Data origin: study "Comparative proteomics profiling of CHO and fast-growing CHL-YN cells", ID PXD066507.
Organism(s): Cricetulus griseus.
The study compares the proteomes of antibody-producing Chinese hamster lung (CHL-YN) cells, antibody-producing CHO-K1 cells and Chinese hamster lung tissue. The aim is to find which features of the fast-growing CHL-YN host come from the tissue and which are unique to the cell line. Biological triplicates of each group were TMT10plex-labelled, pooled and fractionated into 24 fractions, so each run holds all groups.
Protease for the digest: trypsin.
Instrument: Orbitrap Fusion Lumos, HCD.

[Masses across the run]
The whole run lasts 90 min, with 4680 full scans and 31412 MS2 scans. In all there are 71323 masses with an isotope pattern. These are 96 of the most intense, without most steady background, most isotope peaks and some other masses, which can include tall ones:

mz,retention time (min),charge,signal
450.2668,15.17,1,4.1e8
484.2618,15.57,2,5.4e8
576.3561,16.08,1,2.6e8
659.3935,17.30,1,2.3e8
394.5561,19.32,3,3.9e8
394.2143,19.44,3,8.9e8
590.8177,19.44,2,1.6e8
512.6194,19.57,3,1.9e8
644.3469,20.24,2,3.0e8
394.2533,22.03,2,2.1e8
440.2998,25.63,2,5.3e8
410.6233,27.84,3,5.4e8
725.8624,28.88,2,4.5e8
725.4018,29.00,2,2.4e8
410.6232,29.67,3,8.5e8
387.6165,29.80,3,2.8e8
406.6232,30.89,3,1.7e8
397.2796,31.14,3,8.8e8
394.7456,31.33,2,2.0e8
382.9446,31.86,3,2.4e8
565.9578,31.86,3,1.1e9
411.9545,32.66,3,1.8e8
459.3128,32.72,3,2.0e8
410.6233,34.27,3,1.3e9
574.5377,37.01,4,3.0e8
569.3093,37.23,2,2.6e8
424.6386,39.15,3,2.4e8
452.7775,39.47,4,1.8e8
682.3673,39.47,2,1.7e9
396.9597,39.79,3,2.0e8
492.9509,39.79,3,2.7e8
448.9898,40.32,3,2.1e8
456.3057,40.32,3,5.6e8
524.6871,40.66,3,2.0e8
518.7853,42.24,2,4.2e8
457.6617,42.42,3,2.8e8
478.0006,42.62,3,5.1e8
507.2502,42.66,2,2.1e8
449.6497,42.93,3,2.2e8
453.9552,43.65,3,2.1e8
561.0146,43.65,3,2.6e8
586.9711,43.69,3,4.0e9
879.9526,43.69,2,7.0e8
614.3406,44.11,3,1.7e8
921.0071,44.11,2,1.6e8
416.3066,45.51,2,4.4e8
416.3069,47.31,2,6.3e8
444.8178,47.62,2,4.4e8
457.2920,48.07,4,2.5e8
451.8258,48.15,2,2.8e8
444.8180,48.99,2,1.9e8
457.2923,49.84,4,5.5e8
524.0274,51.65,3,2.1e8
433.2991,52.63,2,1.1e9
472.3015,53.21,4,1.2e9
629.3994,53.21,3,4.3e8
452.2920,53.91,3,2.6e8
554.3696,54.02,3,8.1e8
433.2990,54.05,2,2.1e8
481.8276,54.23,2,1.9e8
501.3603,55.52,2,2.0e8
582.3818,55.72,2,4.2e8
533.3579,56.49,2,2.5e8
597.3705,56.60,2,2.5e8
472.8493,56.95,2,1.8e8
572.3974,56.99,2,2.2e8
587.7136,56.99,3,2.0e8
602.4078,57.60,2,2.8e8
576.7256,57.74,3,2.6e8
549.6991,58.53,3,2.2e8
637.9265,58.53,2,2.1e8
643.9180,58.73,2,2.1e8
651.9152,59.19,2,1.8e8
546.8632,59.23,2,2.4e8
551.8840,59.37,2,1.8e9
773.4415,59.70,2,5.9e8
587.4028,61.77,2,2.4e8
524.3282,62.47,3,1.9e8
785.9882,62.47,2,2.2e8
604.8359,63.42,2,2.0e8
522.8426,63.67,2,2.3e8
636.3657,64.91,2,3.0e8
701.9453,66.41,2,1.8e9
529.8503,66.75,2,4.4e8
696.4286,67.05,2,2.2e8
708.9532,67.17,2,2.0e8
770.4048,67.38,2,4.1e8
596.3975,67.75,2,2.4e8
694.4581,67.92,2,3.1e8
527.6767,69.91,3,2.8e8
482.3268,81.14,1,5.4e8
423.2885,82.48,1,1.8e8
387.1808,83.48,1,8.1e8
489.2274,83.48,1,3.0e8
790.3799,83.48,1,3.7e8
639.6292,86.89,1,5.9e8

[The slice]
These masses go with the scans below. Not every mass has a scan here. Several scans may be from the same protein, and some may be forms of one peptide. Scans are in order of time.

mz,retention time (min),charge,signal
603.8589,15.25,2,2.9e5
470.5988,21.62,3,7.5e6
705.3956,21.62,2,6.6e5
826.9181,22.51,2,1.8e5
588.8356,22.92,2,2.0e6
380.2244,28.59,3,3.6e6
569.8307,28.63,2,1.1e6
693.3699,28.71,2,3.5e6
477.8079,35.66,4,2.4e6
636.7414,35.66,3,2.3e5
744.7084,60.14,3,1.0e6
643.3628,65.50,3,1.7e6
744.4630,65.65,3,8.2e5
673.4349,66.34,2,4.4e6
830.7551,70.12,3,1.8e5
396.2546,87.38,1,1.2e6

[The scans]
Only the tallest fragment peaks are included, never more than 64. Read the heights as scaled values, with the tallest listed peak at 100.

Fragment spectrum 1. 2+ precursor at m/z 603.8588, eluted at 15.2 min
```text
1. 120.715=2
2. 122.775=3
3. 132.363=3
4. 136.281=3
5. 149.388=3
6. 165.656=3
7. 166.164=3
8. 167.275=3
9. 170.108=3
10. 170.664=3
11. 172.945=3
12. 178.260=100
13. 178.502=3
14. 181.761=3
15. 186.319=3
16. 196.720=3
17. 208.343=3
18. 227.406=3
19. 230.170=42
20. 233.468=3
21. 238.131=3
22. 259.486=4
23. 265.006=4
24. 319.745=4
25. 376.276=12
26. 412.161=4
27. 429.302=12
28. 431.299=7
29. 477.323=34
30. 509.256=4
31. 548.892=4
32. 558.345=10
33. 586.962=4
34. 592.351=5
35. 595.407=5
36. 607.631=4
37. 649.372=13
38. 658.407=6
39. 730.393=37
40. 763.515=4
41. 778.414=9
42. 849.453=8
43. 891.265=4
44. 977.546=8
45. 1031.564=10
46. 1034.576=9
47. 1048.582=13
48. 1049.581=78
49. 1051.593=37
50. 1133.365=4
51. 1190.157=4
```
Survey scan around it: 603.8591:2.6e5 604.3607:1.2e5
Assignment: K(tmt)AEGDTK(tmt)
Chance of being right: 0.70
Other possibilities: (tmt)-KAEGDTK(tmt) - 0.20
Same sequence; the site is what is uncertain.
Explained peaks (first sequence): 376.276: y1, 477.323: y2, 592.351: y3, 649.372: y4, 778.414: y5, 849.453: y6, 429.302: b2, 558.345: b3, 730.393: b5, 230.170: tag ion

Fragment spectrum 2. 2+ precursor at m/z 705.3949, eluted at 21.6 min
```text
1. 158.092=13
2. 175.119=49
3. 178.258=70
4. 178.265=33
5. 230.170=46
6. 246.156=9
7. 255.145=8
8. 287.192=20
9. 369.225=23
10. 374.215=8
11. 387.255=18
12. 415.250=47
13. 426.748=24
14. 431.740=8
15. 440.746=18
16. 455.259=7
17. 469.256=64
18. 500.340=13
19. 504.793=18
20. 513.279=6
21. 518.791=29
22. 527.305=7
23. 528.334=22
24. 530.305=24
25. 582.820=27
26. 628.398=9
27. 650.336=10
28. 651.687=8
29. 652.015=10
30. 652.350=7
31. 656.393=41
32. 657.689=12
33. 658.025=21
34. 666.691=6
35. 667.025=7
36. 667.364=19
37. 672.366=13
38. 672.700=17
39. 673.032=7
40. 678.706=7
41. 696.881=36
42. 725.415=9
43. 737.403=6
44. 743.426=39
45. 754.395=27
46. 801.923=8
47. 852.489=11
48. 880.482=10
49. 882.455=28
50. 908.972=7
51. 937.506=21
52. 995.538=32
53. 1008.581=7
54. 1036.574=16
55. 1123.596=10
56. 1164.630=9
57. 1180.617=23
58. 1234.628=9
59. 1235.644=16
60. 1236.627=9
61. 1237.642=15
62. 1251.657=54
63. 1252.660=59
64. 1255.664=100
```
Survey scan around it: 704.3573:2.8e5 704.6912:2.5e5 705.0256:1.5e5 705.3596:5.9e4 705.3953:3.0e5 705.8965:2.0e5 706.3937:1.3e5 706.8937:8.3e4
Assignment: (tmt)-GQLQSHGVQAR
Chance of being right: 0.99
Explained peaks: 175.119: y1, 246.156: y2, 374.215: y3, 530.305: y5, 667.364: y6, 754.395: y7, 882.455: y8, 995.538: y9, 1123.596: y10, 287.192: b1, 415.250: b2, 528.334: b3, 656.393: b4, 743.426: b5, 880.482: b6, 440.746: b6++, 937.506: b7, 469.256: b7++, 1036.574: b8, 518.791: b8++, 1164.630: b9, 582.820: b9++, 158.092: y1-NH3, 513.279: y5-NH3, 650.336: y6-NH3, 725.415: b5-H2O, 431.740: b6-H2O++, 387.255: a2, 500.340: a3, 628.398: a4, 852.489: a6, 1008.581: a8, 696.881: p-NH3++, 230.170: tag ion

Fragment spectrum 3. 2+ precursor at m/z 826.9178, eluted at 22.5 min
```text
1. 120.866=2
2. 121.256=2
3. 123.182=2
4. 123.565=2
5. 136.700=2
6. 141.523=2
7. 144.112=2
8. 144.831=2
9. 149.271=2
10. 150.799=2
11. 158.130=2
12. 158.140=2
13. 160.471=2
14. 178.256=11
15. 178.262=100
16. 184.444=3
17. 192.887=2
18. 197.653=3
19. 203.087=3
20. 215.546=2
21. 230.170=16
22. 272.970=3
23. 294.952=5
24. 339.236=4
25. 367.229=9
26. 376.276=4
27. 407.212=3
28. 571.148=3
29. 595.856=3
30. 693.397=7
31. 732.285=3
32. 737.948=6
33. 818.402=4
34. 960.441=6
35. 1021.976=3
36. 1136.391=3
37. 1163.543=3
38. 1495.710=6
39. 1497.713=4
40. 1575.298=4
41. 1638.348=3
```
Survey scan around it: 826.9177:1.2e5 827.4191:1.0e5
Assignment: (tmt)-HSNNYDTSEK(tmt)
Chance of being right: 0.55
Explained peaks: 376.276: y1, 693.397: y4, 367.229: b1, 960.441: b6, 339.236: a1, 818.402: p-NH3++, 230.170: tag ion

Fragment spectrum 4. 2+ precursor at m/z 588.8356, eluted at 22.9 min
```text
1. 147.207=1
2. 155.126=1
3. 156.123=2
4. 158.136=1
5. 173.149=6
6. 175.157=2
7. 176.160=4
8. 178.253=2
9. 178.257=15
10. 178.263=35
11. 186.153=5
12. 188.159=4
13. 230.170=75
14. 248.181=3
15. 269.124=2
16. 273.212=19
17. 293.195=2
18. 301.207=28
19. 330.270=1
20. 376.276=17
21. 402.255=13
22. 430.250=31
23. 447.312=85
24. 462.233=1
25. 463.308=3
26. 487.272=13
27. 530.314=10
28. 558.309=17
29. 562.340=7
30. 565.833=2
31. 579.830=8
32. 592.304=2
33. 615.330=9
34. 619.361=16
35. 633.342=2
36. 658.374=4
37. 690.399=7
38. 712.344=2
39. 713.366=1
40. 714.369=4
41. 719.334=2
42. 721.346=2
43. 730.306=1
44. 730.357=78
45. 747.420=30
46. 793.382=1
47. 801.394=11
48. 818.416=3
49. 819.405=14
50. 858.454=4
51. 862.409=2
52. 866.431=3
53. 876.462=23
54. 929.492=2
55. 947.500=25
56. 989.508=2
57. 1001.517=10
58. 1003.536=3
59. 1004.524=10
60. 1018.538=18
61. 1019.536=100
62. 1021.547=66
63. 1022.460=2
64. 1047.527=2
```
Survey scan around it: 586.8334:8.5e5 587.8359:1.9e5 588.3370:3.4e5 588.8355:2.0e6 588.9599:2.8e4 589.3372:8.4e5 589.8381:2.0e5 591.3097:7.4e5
Assignment: (tmt)-AEGAGDAK(tmt)
Chance of being right: 0.99
Explained peaks: 376.276: y1, 447.312: y2, 562.340: y3, 619.361: y4, 690.399: y5, 747.420: y6, 876.462: y7, 301.207: b1, 430.250: b2, 487.272: b3, 558.309: b4, 615.330: b5, 730.357: b6, 801.394: b7, 858.454: y7-H2O, 712.344: b6-H2O, 273.212: a1, 402.255: a2, 530.314: a4, 579.830: p-H2O++, 230.170: tag ion

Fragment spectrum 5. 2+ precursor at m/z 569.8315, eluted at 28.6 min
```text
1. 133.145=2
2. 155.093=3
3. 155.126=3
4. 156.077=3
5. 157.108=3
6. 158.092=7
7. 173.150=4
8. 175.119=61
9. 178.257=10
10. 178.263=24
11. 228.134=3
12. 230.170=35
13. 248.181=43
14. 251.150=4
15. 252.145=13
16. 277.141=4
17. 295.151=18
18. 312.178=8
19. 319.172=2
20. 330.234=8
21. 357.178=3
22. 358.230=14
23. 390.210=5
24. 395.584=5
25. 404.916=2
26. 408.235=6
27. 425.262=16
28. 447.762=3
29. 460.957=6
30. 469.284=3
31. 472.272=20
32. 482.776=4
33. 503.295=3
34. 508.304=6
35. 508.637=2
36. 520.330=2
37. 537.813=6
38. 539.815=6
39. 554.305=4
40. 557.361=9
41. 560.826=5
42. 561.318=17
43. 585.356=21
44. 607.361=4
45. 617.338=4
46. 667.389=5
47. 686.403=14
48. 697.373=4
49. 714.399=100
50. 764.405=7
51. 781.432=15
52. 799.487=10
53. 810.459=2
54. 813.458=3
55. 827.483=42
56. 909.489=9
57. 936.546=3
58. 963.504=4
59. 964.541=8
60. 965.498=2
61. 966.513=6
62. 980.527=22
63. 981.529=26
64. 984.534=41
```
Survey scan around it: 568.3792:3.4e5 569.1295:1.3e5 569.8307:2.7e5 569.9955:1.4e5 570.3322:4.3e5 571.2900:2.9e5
Assignment: (tmt)-QNLEIHR
Chance of being right: 0.99
Explained peaks: 175.119: y1, 312.178: y2, 425.262: y3, 554.305: y4, 667.389: y5, 781.432: y6, 358.230: b1, 472.272: b2, 585.356: b3, 714.399: b4, 827.483: b5, 964.541: b6, 482.776: b6++, 157.108: y1-H2O, 158.092: y1-NH3, 295.151: y2-NH3, 408.235: y3-NH3, 764.405: y6-NH3, 697.373: b4-NH3, 810.459: b5-NH3, 330.234: a1, 557.361: a3, 686.403: a4, 799.487: a5, 936.546: a6, 560.826: p-H2O++, 561.318: p-NH3++, 228.134: internal NL, 251.150: internal IH, 357.178: internal NLE, 230.170: tag ion

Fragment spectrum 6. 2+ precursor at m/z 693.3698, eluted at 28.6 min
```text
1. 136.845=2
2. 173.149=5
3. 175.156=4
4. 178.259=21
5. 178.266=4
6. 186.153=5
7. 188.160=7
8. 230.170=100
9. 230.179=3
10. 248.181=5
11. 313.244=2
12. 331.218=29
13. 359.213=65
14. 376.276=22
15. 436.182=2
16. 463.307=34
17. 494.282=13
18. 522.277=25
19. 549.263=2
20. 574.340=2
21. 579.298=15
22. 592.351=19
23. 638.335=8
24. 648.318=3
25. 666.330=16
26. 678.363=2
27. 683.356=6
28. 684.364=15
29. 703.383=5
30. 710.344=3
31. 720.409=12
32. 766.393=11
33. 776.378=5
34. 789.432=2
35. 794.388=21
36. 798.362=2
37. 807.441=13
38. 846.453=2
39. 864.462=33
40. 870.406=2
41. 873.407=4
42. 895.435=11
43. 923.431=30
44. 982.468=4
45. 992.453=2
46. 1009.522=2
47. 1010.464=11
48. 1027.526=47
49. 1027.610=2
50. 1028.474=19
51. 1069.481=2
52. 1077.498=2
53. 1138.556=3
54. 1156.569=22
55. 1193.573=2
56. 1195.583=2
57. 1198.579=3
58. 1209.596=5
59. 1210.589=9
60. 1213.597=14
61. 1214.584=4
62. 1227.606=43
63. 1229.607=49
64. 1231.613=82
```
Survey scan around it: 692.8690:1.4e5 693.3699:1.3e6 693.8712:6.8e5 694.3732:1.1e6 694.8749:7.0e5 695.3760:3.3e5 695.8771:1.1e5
Assignment: (tmt)-EYGSQESK(tmt)
Chance of being right: 0.99
Explained peaks: 376.276: y1, 463.307: y2, 592.351: y3, 720.409: y4, 807.441: y5, 864.462: y6, 1027.526: y7, 359.213: b1, 522.277: b2, 579.298: b3, 666.330: b4, 794.388: b5, 923.431: b6, 1010.464: b7, 574.340: y3-H2O, 703.383: y4-NH3, 789.432: y5-H2O, 846.453: y6-H2O, 1009.522: y7-H2O, 648.318: b4-H2O, 776.378: b5-H2O, 992.453: b7-H2O, 331.218: a1, 494.282: a2, 638.335: a4, 766.393: a5, 895.435: a6, 982.468: a7, 684.364: p-H2O++, 436.182: internal YGSQ, 230.170: tag ion

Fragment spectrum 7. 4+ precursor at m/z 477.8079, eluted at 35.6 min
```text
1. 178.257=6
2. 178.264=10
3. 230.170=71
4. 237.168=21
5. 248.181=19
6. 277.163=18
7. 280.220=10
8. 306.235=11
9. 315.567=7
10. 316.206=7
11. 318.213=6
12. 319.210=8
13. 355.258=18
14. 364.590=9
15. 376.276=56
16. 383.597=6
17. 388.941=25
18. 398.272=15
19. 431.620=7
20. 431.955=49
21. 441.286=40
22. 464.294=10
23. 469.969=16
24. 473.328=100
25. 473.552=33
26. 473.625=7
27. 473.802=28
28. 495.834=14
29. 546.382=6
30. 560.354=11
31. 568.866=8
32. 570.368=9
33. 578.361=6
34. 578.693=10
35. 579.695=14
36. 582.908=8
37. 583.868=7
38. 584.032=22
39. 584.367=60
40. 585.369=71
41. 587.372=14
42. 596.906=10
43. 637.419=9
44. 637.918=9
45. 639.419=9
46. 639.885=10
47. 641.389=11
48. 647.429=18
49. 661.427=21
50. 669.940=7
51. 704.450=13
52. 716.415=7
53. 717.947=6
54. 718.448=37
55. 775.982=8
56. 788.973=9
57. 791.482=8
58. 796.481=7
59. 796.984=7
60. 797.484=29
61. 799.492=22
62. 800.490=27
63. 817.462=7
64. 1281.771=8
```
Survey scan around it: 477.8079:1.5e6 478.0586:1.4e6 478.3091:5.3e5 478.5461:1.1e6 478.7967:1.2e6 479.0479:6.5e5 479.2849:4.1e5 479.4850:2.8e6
Assignment: (tmt)-K(tmt)K(tmt)FTENPK(tmt)
Chance of being right: 0.99
Explained peaks: 376.276: y1, 473.328: y2, 237.168: y2++, 587.372: y3, 716.415: y4, 817.462: y5, 315.567: b2+++, 546.382: b3++, 364.590: b3+++, 596.906: b4++, 398.272: b4+++, 661.427: b5++, 441.286: b5+++, 718.448: b6++, 473.552: p-NH3++++, 230.170: tag ion, 473.802: p-NH3++++ isotope

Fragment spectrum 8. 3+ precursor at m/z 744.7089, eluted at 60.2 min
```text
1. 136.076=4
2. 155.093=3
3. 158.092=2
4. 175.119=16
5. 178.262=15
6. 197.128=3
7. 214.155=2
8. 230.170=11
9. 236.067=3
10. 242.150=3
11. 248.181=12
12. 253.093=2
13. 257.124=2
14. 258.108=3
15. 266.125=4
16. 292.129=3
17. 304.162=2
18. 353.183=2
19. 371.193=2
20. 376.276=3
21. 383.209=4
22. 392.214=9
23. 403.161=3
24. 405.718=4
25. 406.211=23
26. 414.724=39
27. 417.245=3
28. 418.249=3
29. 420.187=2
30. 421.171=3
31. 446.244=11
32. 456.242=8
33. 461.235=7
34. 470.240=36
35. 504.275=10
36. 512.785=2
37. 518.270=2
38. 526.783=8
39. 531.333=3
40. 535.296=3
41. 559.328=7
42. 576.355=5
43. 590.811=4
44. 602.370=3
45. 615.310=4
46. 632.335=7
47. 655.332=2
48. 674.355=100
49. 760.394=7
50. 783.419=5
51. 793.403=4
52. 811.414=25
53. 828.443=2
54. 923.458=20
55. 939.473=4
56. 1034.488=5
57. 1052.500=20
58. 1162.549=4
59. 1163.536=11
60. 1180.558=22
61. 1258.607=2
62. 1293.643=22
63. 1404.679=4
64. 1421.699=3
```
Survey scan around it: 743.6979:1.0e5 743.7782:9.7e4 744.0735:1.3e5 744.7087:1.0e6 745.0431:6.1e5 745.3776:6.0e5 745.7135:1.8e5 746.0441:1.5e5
Assignment: (tmt)-SELDHQLQEYQQSLER
Chance of being right: 0.99
Explained peaks: 175.119: y1, 304.162: y2, 417.245: y3, 504.275: y4, 632.335: y5, 760.394: y6, 923.458: y7, 1052.500: y8, 1180.558: y9, 1293.643: y10, 1421.699: y11, 446.244: b2, 559.328: b3, 674.355: b4, 811.414: b5, 406.211: b5++, 939.473: b6, 470.240: b6++, 526.783: b7++, 590.811: b8++, 655.332: b9++, 158.092: y1-NH3, 615.310: y5-NH3, 1034.488: y8-H2O, 1162.549: y9-H2O, 1163.536: y9-NH3, 1404.679: y11-NH3, 793.403: b5-H2O, 461.235: b6-H2O++, 518.270: b7-NH3++, 418.249: a2, 531.333: a3, 783.419: a5, 214.155: internal QL-CO, 242.150: internal QL, 253.093: internal DH, 257.124: internal QQ, 258.108: internal QE, 266.125: internal HQ, 292.129: internal YQ, 353.183: internal LQE-H2O, 371.193: internal LQE, 403.161: internal QEY-H2O, 420.187: internal YQQ, 421.171: internal QEY, 136.076: immonium Y, 230.170: tag ion

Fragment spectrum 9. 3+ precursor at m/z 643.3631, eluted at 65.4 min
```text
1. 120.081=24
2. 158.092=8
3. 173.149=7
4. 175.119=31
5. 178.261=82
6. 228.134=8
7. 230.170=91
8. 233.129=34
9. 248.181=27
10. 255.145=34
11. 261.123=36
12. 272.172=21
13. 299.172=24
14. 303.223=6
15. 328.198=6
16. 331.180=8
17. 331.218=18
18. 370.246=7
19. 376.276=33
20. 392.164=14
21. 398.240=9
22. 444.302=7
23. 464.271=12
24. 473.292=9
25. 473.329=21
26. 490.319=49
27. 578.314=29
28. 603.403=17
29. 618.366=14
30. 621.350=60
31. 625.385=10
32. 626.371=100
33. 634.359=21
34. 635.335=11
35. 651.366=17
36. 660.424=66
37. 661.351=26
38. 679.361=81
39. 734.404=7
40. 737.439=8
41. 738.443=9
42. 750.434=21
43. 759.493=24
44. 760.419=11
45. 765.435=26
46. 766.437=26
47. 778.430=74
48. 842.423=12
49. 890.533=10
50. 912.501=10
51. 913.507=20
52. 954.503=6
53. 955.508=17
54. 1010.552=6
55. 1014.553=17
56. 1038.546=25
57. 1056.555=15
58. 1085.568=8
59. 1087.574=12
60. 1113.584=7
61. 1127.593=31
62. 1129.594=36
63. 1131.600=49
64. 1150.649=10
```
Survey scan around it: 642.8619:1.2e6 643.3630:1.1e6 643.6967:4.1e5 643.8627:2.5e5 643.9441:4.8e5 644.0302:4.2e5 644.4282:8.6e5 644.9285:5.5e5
Assignment: (tmt)-SFNTVPYMVGINK(tmt)
Chance of being right: 0.99
Explained peaks: 376.276: y1, 490.319: y2, 603.403: y3, 660.424: y4, 759.493: y5, 890.533: y6, 1150.649: y8, 464.271: b2, 578.314: b3, 679.361: b4, 778.430: b5, 1038.546: b7, 473.292: y2-NH3, 661.351: b4-H2O, 760.419: b5-H2O, 651.366: a4, 750.434: a5, 1010.552: a7, 392.164: internal PYM, 120.081: immonium F, 230.170: tag ion
Likely co-fragmented peptide: (tmt)-TLSSFFTPR (2+), giving 175.119: y1, 272.172: y2, 444.302: b2, 618.366: b4, 765.435: b5, 912.501: b6, 954.503: y8

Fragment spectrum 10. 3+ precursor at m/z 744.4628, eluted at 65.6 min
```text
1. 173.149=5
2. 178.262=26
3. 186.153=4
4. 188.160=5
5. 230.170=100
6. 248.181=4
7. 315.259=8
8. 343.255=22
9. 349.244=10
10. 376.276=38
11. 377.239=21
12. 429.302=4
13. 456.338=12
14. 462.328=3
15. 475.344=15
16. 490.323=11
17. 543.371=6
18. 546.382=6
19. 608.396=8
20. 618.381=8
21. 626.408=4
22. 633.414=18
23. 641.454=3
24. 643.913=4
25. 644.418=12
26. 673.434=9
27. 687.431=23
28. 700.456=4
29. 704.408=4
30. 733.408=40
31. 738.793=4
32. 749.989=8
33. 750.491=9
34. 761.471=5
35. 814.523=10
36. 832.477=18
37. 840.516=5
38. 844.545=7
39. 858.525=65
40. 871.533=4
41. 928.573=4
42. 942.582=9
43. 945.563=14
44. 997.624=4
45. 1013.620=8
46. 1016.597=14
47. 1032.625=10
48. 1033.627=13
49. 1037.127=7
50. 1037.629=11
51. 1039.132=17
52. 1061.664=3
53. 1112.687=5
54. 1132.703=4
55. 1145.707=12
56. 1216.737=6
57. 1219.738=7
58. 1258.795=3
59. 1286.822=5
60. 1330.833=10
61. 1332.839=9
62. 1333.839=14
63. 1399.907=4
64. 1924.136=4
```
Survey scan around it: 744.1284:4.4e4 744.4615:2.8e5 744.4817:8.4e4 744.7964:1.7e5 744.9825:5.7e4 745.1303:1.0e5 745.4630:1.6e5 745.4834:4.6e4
Assignment: (tmt)-FLQDVLAK(tmt)PQGTVK(tmt)
Chance of being right: 0.99
Explained peaks: 376.276: y1, 475.344: y2, 633.414: y4, 761.471: y5, 858.525: y6, 608.396: y7++, 1286.822: y8, 643.913: y8++, 1399.907: y9, 700.456: y9++, 749.989: y10++, 871.533: y12++, 377.239: b1, 490.323: b2, 618.381: b3, 733.408: b4, 832.477: b5, 945.563: b6, 1016.597: b7, 687.431: b8++, 840.516: y6-H2O, 349.244: a1, 462.328: a2, 738.793: p-NH3+++, 429.302: internal AK(tmt), 641.454: internal VLAK(tmt), 230.170: tag ion, 750.491: y10++ isotope
Likely co-fragmented peptide: (tmt)-LLSTVAQAVK(tmt) (2+), giving 456.338: b2, 543.371: b3, 546.382: y3, 644.418: b4, 814.523: b6, 844.545: y6, 942.582: b7, 1013.620: b8, 1032.625: y8, 1112.687: b9, 1145.707: y9

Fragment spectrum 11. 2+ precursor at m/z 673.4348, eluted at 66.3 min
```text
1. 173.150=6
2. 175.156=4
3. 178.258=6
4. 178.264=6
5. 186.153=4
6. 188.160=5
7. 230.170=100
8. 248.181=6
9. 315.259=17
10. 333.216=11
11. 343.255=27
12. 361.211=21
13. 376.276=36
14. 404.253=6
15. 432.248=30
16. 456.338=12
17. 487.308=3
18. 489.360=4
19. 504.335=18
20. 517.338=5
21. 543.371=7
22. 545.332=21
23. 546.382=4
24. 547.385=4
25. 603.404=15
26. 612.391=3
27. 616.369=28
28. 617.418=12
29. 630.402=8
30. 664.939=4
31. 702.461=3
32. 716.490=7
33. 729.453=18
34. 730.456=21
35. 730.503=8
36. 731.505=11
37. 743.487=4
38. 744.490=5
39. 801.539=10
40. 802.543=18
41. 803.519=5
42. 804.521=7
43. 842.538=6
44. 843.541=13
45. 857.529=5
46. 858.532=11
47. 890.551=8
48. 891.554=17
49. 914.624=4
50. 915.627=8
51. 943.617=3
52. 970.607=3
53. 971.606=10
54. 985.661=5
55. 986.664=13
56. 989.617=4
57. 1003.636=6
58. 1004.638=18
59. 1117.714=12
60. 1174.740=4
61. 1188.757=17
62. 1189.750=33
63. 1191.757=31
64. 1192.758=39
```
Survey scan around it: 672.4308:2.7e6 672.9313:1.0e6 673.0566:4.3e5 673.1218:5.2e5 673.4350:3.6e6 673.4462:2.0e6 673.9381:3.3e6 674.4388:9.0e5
Assignment: (tmt)-MAIALLQK(tmt)
Chance of being right: 0.99
Explained peaks: 376.276: y1, 504.335: y2, 617.418: y3, 730.503: y4, 801.539: y5, 914.624: y6, 985.661: y7, 361.211: b1, 432.248: b2, 545.332: b3, 616.369: b4, 729.453: b5, 842.538: b6, 487.308: y2-NH3, 333.216: a1, 404.253: a2, 517.338: a3, 230.170: tag ion
Likely co-fragmented peptide: (tmt)-LLSSLGGIK(tmt) (2+), giving 456.338: b2, 489.360: y2, 543.371: b3, 546.382: y3, 603.404: y4, 630.402: b4, 716.490: y5, 743.487: b5, 803.519: y6, 857.529: b7, 890.551: y7, 1003.636: y8

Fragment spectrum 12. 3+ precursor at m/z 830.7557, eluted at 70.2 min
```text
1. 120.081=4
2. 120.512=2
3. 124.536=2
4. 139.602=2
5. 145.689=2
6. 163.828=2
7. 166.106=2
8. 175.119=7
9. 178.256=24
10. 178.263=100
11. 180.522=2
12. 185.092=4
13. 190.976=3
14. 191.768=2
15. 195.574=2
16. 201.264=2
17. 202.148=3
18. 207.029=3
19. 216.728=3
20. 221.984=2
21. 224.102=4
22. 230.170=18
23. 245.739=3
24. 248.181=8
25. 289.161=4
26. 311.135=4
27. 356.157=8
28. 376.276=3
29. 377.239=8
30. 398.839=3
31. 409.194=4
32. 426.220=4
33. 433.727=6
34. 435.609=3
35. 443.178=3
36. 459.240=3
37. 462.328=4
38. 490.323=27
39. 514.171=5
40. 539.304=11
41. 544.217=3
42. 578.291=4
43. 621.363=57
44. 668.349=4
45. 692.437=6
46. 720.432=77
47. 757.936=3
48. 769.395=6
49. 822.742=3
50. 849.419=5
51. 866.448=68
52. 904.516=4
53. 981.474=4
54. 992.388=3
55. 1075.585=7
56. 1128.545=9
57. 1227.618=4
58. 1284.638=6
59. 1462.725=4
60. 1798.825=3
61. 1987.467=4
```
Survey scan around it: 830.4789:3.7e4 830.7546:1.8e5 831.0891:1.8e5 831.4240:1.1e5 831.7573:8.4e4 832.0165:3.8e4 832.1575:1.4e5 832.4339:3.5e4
Assignment: (tmt)-FIMVPSGNMGVFDPTEIHNR
Chance of being right: 0.99
Explained peaks: 175.119: y1, 289.161: y2, 426.220: y3, 539.304: y4, 668.349: y5, 769.395: y6, 866.448: y7, 433.727: y7++, 981.474: y8, 1128.545: y9, 1227.618: y10, 1284.638: y11, 377.239: b1, 490.323: b2, 621.363: b3, 720.432: b4, 904.516: b6, 1075.585: b8, 409.194: y3-NH3, 849.419: y7-NH3, 462.328: a2, 692.437: a4, 185.092: internal PS, 356.157: internal PSGN, 443.178: internal DPTE, 544.217: internal PSGNMG, 578.291: internal PTEIH, 120.081: immonium F, 230.170: tag ion

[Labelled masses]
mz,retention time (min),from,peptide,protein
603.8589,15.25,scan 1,K(tmt)AEGDTK(tmt) (site uncertain),Non-histone chromosomal protein HMG-17 (G3H236)
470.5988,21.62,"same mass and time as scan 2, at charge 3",(tmt)-GQLQSHGVQAR,RNA-binding protein 10 (G3H3Y6)
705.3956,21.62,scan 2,(tmt)-GQLQSHGVQAR,RNA-binding protein 10 (G3H3Y6)
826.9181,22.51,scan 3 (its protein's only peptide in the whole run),(tmt)-HSNNYDTSEK(tmt) (uncertain),"Inositol polyphosphate 5-phosphatase K (A0A8C2LQV6), if the peptide is right (rests on one peptide)"
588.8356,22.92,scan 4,(tmt)-AEGAGDAK(tmt),Non-histone chromosomal protein HMG-17 (G3H236)
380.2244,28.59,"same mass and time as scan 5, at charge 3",(tmt)-QNLEIHR,RNA-binding protein 10 (G3H3Y6)
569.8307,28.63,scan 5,(tmt)-QNLEIHR,RNA-binding protein 10 (G3H3Y6)
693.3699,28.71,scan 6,(tmt)-EYGSQESK(tmt),RNA-binding protein 10 (G3H3Y6)
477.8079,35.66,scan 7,(tmt)-K(tmt)K(tmt)FTENPK(tmt),Hadh
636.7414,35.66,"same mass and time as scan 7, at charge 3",(tmt)-K(tmt)K(tmt)FTENPK(tmt),Hadh
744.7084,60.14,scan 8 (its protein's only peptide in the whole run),(tmt)-SELDHQLQEYQQSLER,Arhgef28 (rests on one peptide)
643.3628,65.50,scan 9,(tmt)-SFNTVPYMVGINK(tmt),Liver carboxylesterase 1-like protein (A0A061IFE2)
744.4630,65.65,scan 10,(tmt)-FLQDVLAK(tmt)PQGTVK(tmt),Dars2
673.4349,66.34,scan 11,(tmt)-MAIALLQK(tmt),Liver carboxylesterase 1-like protein (A0A061IFE2)
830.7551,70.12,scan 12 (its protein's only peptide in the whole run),(tmt)-FIMVPSGNMGVFDPTEIHNR,Cnih4 (rests on one peptide)
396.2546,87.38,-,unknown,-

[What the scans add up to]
- Scans 1 and 4: 2 peptides of Non-histone chromosomal protein HMG-17 (LOC100757288, G3H236). These scans cover residues 5-11 and 83-90 of its 90 residues.
- Scans 2, 5 and 6: 3 peptides of RNA-binding protein 10 (I79_004977, G3H3Y6). These scans cover residues 113-120, 218-228 and 857-863 of its 1001 residues.
- Scans 9 and 11: 2 peptides of Liver carboxylesterase 1-like protein (H671_3g9583, A0A061IFE2). These scans cover residues 339-351 and 803-810 of its 882 residues.